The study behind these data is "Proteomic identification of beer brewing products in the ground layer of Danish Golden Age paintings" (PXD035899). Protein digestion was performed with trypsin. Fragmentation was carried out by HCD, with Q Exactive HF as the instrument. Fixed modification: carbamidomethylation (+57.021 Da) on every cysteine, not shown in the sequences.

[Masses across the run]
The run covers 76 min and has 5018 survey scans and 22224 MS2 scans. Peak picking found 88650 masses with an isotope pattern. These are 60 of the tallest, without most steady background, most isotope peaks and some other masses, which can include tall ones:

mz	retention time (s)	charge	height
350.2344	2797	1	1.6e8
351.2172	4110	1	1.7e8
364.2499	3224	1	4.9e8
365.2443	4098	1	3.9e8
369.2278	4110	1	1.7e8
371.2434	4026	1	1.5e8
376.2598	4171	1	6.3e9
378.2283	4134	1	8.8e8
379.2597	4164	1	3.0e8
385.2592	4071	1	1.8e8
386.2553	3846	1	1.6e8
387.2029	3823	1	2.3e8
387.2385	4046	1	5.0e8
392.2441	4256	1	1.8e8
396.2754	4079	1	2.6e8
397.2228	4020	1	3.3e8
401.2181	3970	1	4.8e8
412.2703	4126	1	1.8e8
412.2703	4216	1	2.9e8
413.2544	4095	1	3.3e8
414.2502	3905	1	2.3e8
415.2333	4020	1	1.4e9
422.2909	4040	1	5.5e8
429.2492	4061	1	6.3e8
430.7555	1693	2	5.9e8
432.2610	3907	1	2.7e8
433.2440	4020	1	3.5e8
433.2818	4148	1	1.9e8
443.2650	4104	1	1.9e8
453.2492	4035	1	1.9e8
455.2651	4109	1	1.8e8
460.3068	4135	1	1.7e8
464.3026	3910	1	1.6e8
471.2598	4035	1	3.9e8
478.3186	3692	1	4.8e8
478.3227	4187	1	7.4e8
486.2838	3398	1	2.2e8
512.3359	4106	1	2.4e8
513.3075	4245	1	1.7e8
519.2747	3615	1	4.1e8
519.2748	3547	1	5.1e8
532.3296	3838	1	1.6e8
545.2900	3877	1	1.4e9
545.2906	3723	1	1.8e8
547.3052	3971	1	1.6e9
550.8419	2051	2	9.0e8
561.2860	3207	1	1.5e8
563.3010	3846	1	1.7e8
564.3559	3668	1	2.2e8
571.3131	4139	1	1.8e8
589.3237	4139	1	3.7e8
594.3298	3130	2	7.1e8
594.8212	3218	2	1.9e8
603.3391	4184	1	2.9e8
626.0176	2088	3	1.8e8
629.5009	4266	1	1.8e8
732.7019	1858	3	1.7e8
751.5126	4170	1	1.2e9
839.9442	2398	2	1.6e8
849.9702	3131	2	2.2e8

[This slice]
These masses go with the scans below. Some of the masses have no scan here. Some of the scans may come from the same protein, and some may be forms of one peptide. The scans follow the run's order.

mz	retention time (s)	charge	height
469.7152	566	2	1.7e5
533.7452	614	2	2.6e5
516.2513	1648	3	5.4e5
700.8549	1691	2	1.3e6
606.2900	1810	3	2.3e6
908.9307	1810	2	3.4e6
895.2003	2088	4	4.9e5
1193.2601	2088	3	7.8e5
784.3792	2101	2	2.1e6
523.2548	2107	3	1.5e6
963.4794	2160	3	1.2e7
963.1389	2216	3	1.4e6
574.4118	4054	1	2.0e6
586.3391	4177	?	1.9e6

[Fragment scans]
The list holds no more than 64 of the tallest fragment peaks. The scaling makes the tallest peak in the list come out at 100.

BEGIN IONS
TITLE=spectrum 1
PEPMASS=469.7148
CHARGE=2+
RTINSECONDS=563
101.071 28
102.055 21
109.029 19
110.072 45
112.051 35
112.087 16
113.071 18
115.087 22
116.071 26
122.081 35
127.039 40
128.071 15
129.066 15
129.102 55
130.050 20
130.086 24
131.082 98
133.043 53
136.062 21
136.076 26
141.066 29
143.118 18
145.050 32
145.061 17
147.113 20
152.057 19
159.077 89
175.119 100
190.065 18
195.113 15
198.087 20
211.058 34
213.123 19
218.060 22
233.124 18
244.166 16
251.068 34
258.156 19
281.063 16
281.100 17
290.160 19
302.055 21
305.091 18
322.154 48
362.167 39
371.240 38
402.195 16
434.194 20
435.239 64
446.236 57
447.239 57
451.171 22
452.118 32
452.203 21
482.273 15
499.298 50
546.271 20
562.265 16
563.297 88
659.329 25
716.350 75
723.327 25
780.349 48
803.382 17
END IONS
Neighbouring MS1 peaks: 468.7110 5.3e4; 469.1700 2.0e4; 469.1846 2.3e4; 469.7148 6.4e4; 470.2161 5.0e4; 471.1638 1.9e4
Peptide: ASGCQLM[Oxidation]R (98%)
Protein: Avenin-like a2 (P0CZ07, Triticum aestivum)
Ion assignments:
  101.071 Imm-Q
  112.087 Imm-R-NH3
  131.082 a(2)+
  133.043 Imm-C(cam)
  141.066 b(2)-H2O+
  159.077 b(2)+
  175.119 y(1)+
  198.087 b(3)-H2O+
  258.156 y(2)-CH4SO+
  305.091 int. SGC
  322.154 y(2)+
  362.167 y(5)++
  371.240 y(3)-CH4SO+
  402.195 y(7)-CH4SO++
  434.194 y(7)++
  435.239 y(3)+
  499.298 y(4)-CH4SO+
  546.271 y(4)-NH3+
  563.297 y(4)+
  659.329 y(5)-CH4SO+
  716.350 y(6)-CH4SO+
  723.327 y(5)+
  780.349 y(6)+
  803.382 y(7)-CH4SO+

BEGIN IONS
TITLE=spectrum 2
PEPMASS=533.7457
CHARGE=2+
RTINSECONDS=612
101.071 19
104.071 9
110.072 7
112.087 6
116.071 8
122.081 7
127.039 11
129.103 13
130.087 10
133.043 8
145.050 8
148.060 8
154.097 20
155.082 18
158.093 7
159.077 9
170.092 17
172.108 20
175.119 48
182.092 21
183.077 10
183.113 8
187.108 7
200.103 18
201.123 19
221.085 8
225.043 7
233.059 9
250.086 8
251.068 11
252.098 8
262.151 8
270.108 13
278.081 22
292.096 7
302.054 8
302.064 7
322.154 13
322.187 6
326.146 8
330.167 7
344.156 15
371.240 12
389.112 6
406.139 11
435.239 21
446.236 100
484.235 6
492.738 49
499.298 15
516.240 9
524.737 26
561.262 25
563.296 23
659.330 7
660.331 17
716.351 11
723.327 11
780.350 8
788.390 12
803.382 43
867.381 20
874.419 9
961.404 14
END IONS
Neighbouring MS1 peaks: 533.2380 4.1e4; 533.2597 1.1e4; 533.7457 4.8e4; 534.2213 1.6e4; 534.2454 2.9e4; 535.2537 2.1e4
Against scan 1, the neutral mass is about 128.06 Da heavier. Recurring here: that scan's y(1)+, y(2)+, y(3)+, y(4)+, y(5)+ and y(6)+.
Peptide: QASGCQLM[Oxidation]R (99%)
Protein: Avenin-like a2 (P0CZ07, Triticum aestivum)
Ion assignments:
  101.071 a(1)+
  112.087 Imm-R-NH3
  133.043 Imm-C(cam)
  158.093 y(1)-NH3+
  172.108 a(2)+
  175.119 y(1)+
  182.092 b(2)-H2O+
  183.077 b(2)-NH3+
  200.103 b(2)+
  270.108 b(3)-NH3+
  322.154 y(2)+
  326.146 b(4)-H2O+
  344.156 b(4)+
  371.240 y(3)-CH4SO+
  435.239 y(3)+
  499.298 y(4)-CH4SO+
  524.737 p-H2O++
  563.296 y(4)+
  659.330 y(5)-CH4SO+
  716.351 y(6)-CH4SO+
  723.327 y(5)+
  780.350 y(6)+
  803.382 y(7)-CH4SO+
  867.381 y(7)+
  874.419 y(8)-CH4SO+

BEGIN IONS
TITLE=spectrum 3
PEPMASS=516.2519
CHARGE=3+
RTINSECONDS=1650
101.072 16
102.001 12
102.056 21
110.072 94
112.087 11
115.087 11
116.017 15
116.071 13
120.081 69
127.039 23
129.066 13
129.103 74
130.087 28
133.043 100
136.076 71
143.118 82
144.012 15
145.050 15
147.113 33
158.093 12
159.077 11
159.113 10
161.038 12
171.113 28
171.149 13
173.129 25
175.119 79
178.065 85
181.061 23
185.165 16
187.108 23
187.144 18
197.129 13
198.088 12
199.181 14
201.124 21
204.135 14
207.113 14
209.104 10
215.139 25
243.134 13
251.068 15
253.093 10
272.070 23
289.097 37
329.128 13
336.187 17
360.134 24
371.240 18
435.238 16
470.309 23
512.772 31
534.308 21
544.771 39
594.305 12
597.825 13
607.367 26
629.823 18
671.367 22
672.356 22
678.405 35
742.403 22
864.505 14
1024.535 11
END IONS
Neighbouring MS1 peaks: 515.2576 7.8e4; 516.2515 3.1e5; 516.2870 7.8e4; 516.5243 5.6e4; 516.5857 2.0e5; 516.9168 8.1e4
Peptide: CQAVCSVAHVIM[Oxidation]R (99%)
Protein: a variant or close relative of Avenin-like a2 (P0CZ07, Triticum aestivum)
Ion assignments:
  101.072 Imm-Q
  110.072 Imm-H
  112.087 Imm-R-NH3
  133.043 a(1)+
  158.093 y(1)-NH3+
  175.119 y(1)+
  272.070 b(2)-NH3+
  289.097 b(2)+
  336.187 y(5)++
  360.134 b(3)+
  371.240 y(3)-CH4SO+
  435.238 y(3)+
  470.309 y(4)-CH4SO+
  512.772 y(9)-CH4SO++
  534.308 y(4)+
  544.771 y(9)++
  594.305 y(10)++
  597.825 y(11)-CH4SO++
  607.367 y(5)-CH4SO+
  629.823 y(11)++
  671.367 y(5)+
  678.405 y(6)-CH4SO+
  742.403 y(6)+
  864.505 y(8)-CH4SO+
  1024.535 y(9)-CH4SO+

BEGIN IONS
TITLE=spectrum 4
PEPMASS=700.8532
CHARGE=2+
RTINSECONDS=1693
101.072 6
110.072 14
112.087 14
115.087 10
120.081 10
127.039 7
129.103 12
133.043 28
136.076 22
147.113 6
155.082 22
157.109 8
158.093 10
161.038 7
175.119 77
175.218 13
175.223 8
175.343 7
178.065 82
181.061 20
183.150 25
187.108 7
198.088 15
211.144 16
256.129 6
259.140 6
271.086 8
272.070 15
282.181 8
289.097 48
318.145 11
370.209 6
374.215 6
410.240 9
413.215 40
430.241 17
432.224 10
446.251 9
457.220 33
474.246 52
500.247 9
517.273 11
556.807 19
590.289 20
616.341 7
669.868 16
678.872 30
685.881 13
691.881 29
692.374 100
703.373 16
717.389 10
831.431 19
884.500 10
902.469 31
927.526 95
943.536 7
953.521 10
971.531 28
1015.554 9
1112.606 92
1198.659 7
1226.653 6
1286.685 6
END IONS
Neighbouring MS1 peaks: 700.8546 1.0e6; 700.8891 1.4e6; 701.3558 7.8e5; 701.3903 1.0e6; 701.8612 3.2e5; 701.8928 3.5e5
Peptide: CQPLAQISEQAR (99%)
Protein: Avenin-like a2 (P0CZ07, Triticum aestivum) (or a close relative)
Ion assignments:
  101.072 Imm-Q
  112.087 Imm-R-NH3
  133.043 a(1)+
  157.109 y(1)-H2O+
  158.093 y(1)-NH3+
  175.119 y(1)+
  271.086 b(2)-H2O+
  272.070 b(2)-NH3+
  282.181 int. PLA
  289.097 b(2)+
  374.215 y(3)+
  410.240 int. QPLA
  556.807 y(10)++
  590.289 y(5)+
  703.373 y(6)+
  831.431 y(7)+
  902.469 y(8)+
  1015.554 y(9)+
  1112.606 y(10)+

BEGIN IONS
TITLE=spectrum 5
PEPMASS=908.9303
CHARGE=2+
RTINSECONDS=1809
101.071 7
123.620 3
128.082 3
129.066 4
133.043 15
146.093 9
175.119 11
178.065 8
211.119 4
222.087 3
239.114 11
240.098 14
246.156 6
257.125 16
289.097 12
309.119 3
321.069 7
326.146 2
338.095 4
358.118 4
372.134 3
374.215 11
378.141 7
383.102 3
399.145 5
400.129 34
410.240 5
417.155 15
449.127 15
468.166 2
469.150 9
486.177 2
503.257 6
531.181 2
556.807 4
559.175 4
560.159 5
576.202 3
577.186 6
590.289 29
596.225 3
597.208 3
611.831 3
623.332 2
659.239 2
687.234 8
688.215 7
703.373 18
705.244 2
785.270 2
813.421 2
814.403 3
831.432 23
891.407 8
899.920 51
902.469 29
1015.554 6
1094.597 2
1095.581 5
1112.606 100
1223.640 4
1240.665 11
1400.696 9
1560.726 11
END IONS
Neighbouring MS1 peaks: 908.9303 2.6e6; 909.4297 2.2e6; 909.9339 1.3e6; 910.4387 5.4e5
Against scan 4, the neutral mass is about 416.15 Da heavier. Recurring here: scan 4's y(3)+, y(5)+, y(6)+, y(7)+, y(8)+, y(9)+, y(10)+ and y(10)++. Moved by the same mass: that scan's b(2)+ to 705.244 (b(5)+ here).
Peptide: QQCCQPLAQISEQAR (99%)
Protein: Avenin-like a2 (P0CZ07, Triticum aestivum) (or a close relative)
Ion assignments:
  101.071 a(1)+
  133.043 Imm-C(cam)
  175.119 y(1)+
  239.114 b(2)-H2O+
  240.098 b(2)-NH3+
  246.156 y(2)+
  257.125 b(2)+
  289.097 int. QC
  321.069 int. CC
  374.215 y(3)+
  399.145 b(3)-H2O+
  400.129 b(3)-NH3+
  410.240 int. QPLA
  417.155 b(3)+
  449.127 int. QCC
  503.257 y(4)+
  556.807 y(10)++
  559.175 b(4)-H2O+
  560.159 b(4)-NH3+
  577.186 b(4)+
  590.289 y(5)+
  611.831 y(11)-H2O++
  687.234 b(5)-H2O+
  688.215 b(5)-NH3+
  703.373 y(6)+
  705.244 b(5)+
  785.270 b(6)-NH3+
  813.421 y(7)-H2O+
  814.403 y(7)-NH3+
  831.432 y(7)+
  899.920 p-H2O++
  902.469 y(8)+
  1015.554 y(9)+
  1094.597 y(10)-H2O+
  1095.581 y(10)-NH3+
  1112.606 y(10)+
  1223.640 y(11)-NH3+
  1240.665 y(11)+
  1400.696 y(12)+
  1560.726 y(13)+

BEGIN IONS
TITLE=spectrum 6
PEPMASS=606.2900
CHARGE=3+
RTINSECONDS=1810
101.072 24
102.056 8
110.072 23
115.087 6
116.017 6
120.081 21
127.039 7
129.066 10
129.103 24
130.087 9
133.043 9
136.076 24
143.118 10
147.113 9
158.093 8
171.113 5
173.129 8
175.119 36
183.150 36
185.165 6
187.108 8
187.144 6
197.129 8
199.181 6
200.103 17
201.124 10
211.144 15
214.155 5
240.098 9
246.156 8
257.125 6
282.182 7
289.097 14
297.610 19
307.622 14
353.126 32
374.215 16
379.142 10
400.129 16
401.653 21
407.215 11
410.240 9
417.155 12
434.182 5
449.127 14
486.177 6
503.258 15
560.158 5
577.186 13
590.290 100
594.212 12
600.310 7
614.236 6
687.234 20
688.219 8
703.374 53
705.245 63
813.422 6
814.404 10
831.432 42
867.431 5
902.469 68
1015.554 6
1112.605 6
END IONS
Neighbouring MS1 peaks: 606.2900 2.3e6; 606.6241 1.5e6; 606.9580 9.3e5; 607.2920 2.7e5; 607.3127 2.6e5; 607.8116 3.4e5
The same neutral mass as scan 5, at another charge and at about the same time. The peaks in common include scan 5's y(3)+, y(4)+, y(5)+, y(6)+, y(7)+, y(8)+, y(9)+ and y(10)+.
Peptide: QQCCQPLAQISEQAR (99%)
Protein: Avenin-like a2 (P0CZ07, Triticum aestivum) (or a close relative)
Ion assignments:
  101.072 a(1)+
  102.056 Imm-E
  133.043 Imm-C(cam)
  158.093 y(1)-NH3+
  173.129 int. IS-CO
  175.119 y(1)+
  183.150 int. PL-CO
  200.103 int. AQ
  201.124 int. IS
  211.144 int. PL
  240.098 b(2)-NH3+
  246.156 y(2)+
  257.125 b(2)+
  282.182 int. PLA
  289.097 int. QC
  374.215 y(3)+
  400.129 b(3)-NH3+
  407.215 y(7)-H2O++
  410.240 int. QPLA
  417.155 b(3)+
  449.127 int. QCC
  503.258 y(4)+
  560.158 b(4)-NH3+
  577.186 b(4)+
  590.290 y(5)+
  687.234 b(5)-H2O+
  688.219 b(5)-NH3+
  703.374 y(6)+
  705.245 b(5)+
  813.422 y(7)-H2O+
  814.404 y(7)-NH3+
  831.432 y(7)+
  902.469 y(8)+
  1015.554 y(9)+
  1112.605 y(10)+

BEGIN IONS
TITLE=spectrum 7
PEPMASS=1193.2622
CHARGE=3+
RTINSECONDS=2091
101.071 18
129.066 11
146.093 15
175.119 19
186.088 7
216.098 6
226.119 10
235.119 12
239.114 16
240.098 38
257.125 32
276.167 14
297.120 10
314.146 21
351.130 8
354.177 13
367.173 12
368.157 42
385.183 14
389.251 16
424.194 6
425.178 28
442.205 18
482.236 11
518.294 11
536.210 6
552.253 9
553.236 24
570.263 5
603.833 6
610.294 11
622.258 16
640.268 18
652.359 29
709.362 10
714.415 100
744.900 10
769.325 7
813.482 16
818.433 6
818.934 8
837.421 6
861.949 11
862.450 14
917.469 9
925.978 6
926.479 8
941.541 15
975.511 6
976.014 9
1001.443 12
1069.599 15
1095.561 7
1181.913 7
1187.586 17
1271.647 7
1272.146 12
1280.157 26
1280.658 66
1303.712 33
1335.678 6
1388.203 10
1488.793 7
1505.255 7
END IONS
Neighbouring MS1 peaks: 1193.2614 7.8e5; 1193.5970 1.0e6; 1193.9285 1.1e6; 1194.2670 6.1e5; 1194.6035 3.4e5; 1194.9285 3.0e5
Peptide: QQQGQSFSQPQQQQVQSFGQPHQQVPVEITR (99%)
Protein: a variant or close relative of Avenin-like a2 (P0CZ07, Triticum aestivum)
Ion assignments:
  101.071 a(1)+
  175.119 y(1)+
  186.088 int. QG
  216.098 int. QS
  226.119 int. QP
  235.119 int. PH
  239.114 b(2)-H2O+
  240.098 b(2)-NH3+
  257.125 b(2)+
  276.167 y(2)+
  314.146 int. QQG
  354.177 int. QPQ
  367.173 b(3)-H2O+
  368.157 b(3)-NH3+
  385.183 b(3)+
  389.251 y(3)+
  424.194 b(4)-H2O+
  425.178 b(4)-NH3+
  442.205 b(4)+
  482.236 int. QPQQ
  518.294 y(4)+
  552.253 b(5)-H2O+
  553.236 b(5)-NH3+
  570.263 b(5)+
  603.833 y(10)++
  610.294 int. PQQQQ
  640.268 b(6)-NH3+
  652.359 y(11)++
  709.362 int. PQQQQV
  714.415 y(6)+
  744.900 y(13)++
  813.482 y(7)+
  818.433 y(14)++
  818.934 y(14)++ isotope
  861.949 y(15)++
  862.450 y(15)++ isotope
  917.469 y(16)-NH3++
  925.978 y(16)++
  926.479 y(16)++ isotope
  941.541 y(8)+
  975.511 y(17)++
  976.014 y(17)++ isotope
  1001.443 b(9)-H2O+
  1069.599 y(9)+
  1187.586 p-NH3+++
  1271.647 y(22)-NH3++
  1272.146 y(22)-NH3++ isotope
  1280.157 y(22)++
  1280.658 y(22)++ isotope
  1303.712 y(11)+
  1335.678 y(23)-NH3++
  1488.793 y(13)+

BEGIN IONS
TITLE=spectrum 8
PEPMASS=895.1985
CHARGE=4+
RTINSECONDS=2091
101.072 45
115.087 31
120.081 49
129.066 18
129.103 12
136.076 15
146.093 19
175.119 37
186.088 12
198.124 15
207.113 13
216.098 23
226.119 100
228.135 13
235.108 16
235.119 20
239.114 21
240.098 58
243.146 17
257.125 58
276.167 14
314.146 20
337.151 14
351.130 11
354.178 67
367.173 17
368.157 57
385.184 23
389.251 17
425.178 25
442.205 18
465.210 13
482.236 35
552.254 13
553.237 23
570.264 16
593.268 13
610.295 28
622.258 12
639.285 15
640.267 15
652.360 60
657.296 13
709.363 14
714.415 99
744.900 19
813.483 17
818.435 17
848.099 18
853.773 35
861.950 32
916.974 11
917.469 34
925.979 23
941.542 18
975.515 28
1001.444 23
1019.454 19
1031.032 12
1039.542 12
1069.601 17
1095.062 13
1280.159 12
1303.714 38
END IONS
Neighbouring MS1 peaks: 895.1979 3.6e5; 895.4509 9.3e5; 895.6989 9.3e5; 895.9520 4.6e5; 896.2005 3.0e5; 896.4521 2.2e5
Same neutral mass as scan 7, at another charge and at about the same time. Shared peaks include that scan's y(11)+, y(11)++, y(13)++, y(14)++, y(15)++, y(16)++, y(17)++ and y(22)++.
Peptide: QQQGQSFSQPQQQQVQSFGQPHQQVPVEITR (99%)
Protein: a variant or close relative of Avenin-like a2 (P0CZ07, Triticum aestivum)
Ion assignments:
  101.072 a(1)+
  120.081 Imm-F
  175.119 y(1)+
  186.088 int. QG
  198.124 int. QP-CO
  207.113 int. SF-CO
  216.098 int. QS
  226.119 int. QP
  228.135 int. QV
  235.108 int. SF
  235.119 int. PH
  239.114 b(2)-H2O+
  240.098 b(2)-NH3+
  257.125 b(2)+
  276.167 y(2)+
  314.146 int. QQG
  354.178 int. QPQ
  367.173 b(3)-H2O+
  368.157 b(3)-NH3+
  385.184 b(3)+
  389.251 y(3)+
  425.178 b(4)-NH3+
  442.205 b(4)+
  482.236 int. QPQQ
  552.254 b(5)-H2O+
  553.237 b(5)-NH3+
  570.264 b(5)+
  610.295 int. PQQQQ
  639.285 b(6)-H2O+
  640.267 b(6)-NH3+
  652.360 y(11)++
  657.296 b(6)+
  709.363 int. PQQQQV
  714.415 y(6)+
  744.900 y(13)++
  813.483 y(7)+
  818.435 y(14)++
  853.773 y(22)+++
  861.950 y(15)++
  916.974 y(16)-H2O++
  917.469 y(16)-NH3++
  925.979 y(16)++
  941.542 y(8)+
  975.515 y(17)++
  1001.444 b(9)-H2O+
  1019.454 b(9)+
  1031.032 y(18)-NH3++
  1039.542 y(18)++
  1069.601 y(9)+
  1095.062 y(19)-NH3++
  1280.159 y(22)++
  1303.714 y(11)+

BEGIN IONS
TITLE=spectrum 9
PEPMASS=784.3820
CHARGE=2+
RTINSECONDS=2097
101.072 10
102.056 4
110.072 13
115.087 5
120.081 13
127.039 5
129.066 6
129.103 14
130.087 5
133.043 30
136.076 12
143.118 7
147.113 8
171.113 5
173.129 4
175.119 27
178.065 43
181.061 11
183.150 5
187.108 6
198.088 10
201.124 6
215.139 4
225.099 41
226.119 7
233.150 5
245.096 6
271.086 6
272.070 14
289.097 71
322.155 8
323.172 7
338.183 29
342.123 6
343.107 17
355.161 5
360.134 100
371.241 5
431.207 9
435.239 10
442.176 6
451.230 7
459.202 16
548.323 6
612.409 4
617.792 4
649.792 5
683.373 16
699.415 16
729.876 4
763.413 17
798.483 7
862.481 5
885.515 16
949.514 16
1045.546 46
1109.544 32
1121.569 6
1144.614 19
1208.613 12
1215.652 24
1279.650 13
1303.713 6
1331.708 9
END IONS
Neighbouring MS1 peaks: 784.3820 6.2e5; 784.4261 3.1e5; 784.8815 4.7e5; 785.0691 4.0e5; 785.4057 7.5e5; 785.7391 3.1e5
Peptide: CQAVCSVSQIIM[Oxidation]R (99%)
Protein: Avenin-like a2 (P0CZ07, Triticum aestivum)
Ion assignments:
  101.072 Imm-Q
  133.043 a(1)+
  143.118 int. AV-CO
  171.113 int. AV
  175.119 y(1)+
  187.108 int. SV
  271.086 b(2)-H2O+
  272.070 b(2)-NH3+
  289.097 b(2)+
  322.155 y(2)+
  342.123 b(3)-H2O+
  343.107 b(3)-NH3+
  360.134 b(3)+
  371.241 y(3)-CH4SO+
  431.207 a(4)+
  435.239 y(3)+
  442.176 b(4)-NH3+
  459.202 b(4)+
  548.323 y(4)+
  699.415 y(6)-CH4SO+
  763.413 y(6)+
  798.483 y(7)-CH4SO+
  862.481 y(7)+
  885.515 y(8)-CH4SO+
  949.514 y(8)+
  1045.546 y(9)-CH4SO+
  1109.544 y(9)+
  1144.614 y(10)-CH4SO+
  1208.613 y(10)+
  1215.652 y(11)-CH4SO+
  1279.650 y(11)+

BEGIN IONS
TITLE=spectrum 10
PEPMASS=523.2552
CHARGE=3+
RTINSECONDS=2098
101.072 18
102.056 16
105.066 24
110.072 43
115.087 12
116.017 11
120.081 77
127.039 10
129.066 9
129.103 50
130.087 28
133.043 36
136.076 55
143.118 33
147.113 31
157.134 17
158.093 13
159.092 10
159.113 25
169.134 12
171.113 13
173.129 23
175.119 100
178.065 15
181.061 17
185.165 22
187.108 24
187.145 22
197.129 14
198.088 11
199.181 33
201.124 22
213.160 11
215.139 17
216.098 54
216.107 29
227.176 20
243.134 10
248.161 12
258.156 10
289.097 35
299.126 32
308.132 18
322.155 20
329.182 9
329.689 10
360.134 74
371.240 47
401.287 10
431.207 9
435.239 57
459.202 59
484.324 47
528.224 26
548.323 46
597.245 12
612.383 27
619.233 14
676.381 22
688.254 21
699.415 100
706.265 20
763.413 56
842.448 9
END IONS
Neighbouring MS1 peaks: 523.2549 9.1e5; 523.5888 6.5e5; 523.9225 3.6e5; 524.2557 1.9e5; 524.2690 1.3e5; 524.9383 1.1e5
Same neutral mass as scan 9, in a different charge state and at about the same time. Recurring here: scan 9's b(2)+, b(3)+, b(4)+, y(1)+, y(2)+, y(3)+, y(4)+ and y(6)+.
Peptide: CQAVCSVSQIIM[Oxidation]R (99%)
Protein: Avenin-like a2 (P0CZ07, Triticum aestivum)
Ion assignments:
  101.072 Imm-Q
  133.043 a(1)+
  158.093 y(1)-NH3+
  175.119 y(1)+
  258.156 y(2)-CH4SO+
  289.097 b(2)+
  322.155 y(2)+
  329.182 int. SQI
  360.134 b(3)+
  371.240 y(3)-CH4SO+
  431.207 a(4)+
  435.239 y(3)+
  459.202 b(4)+
  484.324 y(4)-CH4SO+
  548.323 y(4)+
  612.383 y(5)-CH4SO+
  619.233 b(5)+
  676.381 y(5)+
  688.254 b(6)-H2O+
  699.415 y(6)-CH4SO+
  706.265 b(6)+
  763.413 y(6)+

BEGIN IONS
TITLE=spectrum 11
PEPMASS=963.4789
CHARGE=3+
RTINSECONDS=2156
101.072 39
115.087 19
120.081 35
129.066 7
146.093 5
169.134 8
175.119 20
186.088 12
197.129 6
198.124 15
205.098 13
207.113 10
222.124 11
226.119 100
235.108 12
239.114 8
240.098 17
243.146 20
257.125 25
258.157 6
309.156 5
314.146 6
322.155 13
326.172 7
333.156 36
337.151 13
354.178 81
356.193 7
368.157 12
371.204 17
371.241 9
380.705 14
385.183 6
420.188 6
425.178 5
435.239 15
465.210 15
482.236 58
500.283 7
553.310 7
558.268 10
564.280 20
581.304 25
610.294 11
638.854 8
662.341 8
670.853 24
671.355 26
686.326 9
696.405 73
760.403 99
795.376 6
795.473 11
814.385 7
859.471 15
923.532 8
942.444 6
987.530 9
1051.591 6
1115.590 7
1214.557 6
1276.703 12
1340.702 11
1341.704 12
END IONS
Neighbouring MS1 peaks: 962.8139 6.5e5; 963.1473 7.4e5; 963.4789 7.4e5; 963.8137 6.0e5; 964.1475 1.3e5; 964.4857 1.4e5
Peptide: FGQPQQQQGQSFGQPQQQVPVEIM[Oxidation]R via the M+2 peak (98%)
Protein: Avenin-like a2 (P0CZ07, Triticum aestivum)
Ion assignments:
  101.072 Imm-Q
  120.081 Imm-F
  175.119 y(1)+
  205.098 b(2)+
  258.157 y(2)-CH4SO+
  314.146 int. QQG
  322.155 y(2)+
  326.172 int. PVE
  333.156 b(3)+
  354.178 int. QPQ
  356.193 int. QQV
  371.241 y(3)-CH4SO+
  380.705 y(6)++
  385.183 int. QQQ
  420.188 int. GQSF
  435.239 y(3)+
  482.236 int. QPQQ
  500.283 y(4)-CH4SO+
  558.268 b(5)+
  564.280 y(4)+
  581.304 int. PQQQV
  610.294 int. PQQQQ
  638.854 y(11)-CH4SO++
  662.341 y(11)-NH3++
  670.853 y(11)++
  671.355 y(11)++ isotope
  686.326 b(6)+
  696.405 y(6)-CH4SO+
  760.403 y(6)+
  795.473 y(7)-CH4SO+
  814.385 b(7)+
  859.471 y(7)+
  923.532 y(8)-CH4SO+
  942.444 b(8)+
  987.530 y(8)+
  1051.591 y(9)-CH4SO+
  1115.590 y(9)+
  1214.557 b(11)+
  1276.703 y(11)-CH4SO+
  1340.702 y(11)+
  1341.704 y(11)+ isotope

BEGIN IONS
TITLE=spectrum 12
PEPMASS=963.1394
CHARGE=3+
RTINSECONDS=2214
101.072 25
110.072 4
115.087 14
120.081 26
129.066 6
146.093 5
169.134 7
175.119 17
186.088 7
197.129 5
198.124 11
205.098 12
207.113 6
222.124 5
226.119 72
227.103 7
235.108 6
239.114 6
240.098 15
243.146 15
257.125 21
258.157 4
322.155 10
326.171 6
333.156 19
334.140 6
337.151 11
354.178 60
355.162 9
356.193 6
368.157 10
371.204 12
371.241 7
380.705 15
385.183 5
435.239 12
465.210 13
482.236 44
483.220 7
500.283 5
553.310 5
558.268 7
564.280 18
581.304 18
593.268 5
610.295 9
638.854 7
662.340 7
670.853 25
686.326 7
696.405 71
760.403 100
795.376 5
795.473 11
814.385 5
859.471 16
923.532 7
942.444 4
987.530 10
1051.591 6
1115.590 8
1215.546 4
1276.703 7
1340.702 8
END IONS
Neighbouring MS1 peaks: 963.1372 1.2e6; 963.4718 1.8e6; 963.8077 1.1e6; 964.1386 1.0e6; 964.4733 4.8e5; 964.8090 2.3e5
Peptide: FGQPQQQQGQ[Deamidated]SFGQPQQQVPVEIM[Oxidation]R (50%); or FGQPQQQQGQSFGQ[Deamidated]PQQQVPVEIM[Oxidation]R (20%); or FGQPQQQQGQSFGQPQQQVPVEIM[Oxidation]R via the M+1 peak (15%); or another sequence or form (15%)
Protein: Avenin-like a2 (P0CZ07, Triticum aestivum)
Ion assignments, assuming the first:
  101.072 Imm-Q
  120.081 Imm-F
  175.119 y(1)+
  205.098 b(2)+
  258.157 y(2)-CH4SO+
  322.155 y(2)+
  326.171 int. PVE
  333.156 b(3)+
  354.178 int. QPQ
  356.193 int. QQV
  371.241 y(3)-CH4SO+
  380.705 y(6)++
  385.183 int. QQQ
  435.239 y(3)+
  482.236 int. QPQQ
  500.283 y(4)-CH4SO+
  558.268 b(5)+
  564.280 y(4)+
  581.304 int. PQQQV
  610.295 int. PQQQQ
  638.854 y(11)-CH4SO++
  662.340 y(11)-NH3++
  670.853 y(11)++
  686.326 b(6)+
  696.405 y(6)-CH4SO+
  760.403 y(6)+
  795.473 y(7)-CH4SO+
  814.385 b(7)+
  859.471 y(7)+
  923.532 y(8)-CH4SO+
  942.444 b(8)+
  987.530 y(8)+
  1051.591 y(9)-CH4SO+
  1115.590 y(9)+
  1215.546 b(11)+
  1276.703 y(11)-CH4SO+
  1340.702 y(11)+

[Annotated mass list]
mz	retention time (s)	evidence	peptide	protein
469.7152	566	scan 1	ASGCQLM[Oxidation]R	Avenin-like a2 (P0CZ07)
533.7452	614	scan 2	QASGCQLM[Oxidation]R	Avenin-like a2 (P0CZ07)
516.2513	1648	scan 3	CQAVCSVAHVIM[Oxidation]R	a variant or close relative of Avenin-like a2 (P0CZ07)
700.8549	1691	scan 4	CQPLAQISEQAR	Avenin-like a2 (P0CZ07) (or a close relative)
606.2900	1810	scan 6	QQCCQPLAQISEQAR	Avenin-like a2 (P0CZ07) (or a close relative)
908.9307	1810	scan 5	QQCCQPLAQISEQAR	Avenin-like a2 (P0CZ07) (or a close relative)
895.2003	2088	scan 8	QQQGQSFSQPQQQQVQSFGQPHQQVPVEITR	a variant or close relative of Avenin-like a2 (P0CZ07)
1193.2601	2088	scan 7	QQQGQSFSQPQQQQVQSFGQPHQQVPVEITR	a variant or close relative of Avenin-like a2 (P0CZ07)
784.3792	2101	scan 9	CQAVCSVSQIIM[Oxidation]R	Avenin-like a2 (P0CZ07)
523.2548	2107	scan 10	CQAVCSVSQIIM[Oxidation]R	Avenin-like a2 (P0CZ07)
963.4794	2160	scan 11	FGQPQQQQGQSFGQPQQQVPVEIM[Oxidation]R via the M+2 peak	Avenin-like a2 (P0CZ07)
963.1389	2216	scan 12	FGQPQQQQGQ[Deamidated]SFGQPQQQVPVEIM[Oxidation]R (uncertain)	Avenin-like a2 (P0CZ07)
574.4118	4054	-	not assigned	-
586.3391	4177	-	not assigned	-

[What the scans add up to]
- Scans 1, 2, 3, 4, 5, 6, 7, 8, 9, 10, 11 and 12: 8 peptides of Avenin-like a2 (P0CZ07, Triticum aestivum) or of its close relatives.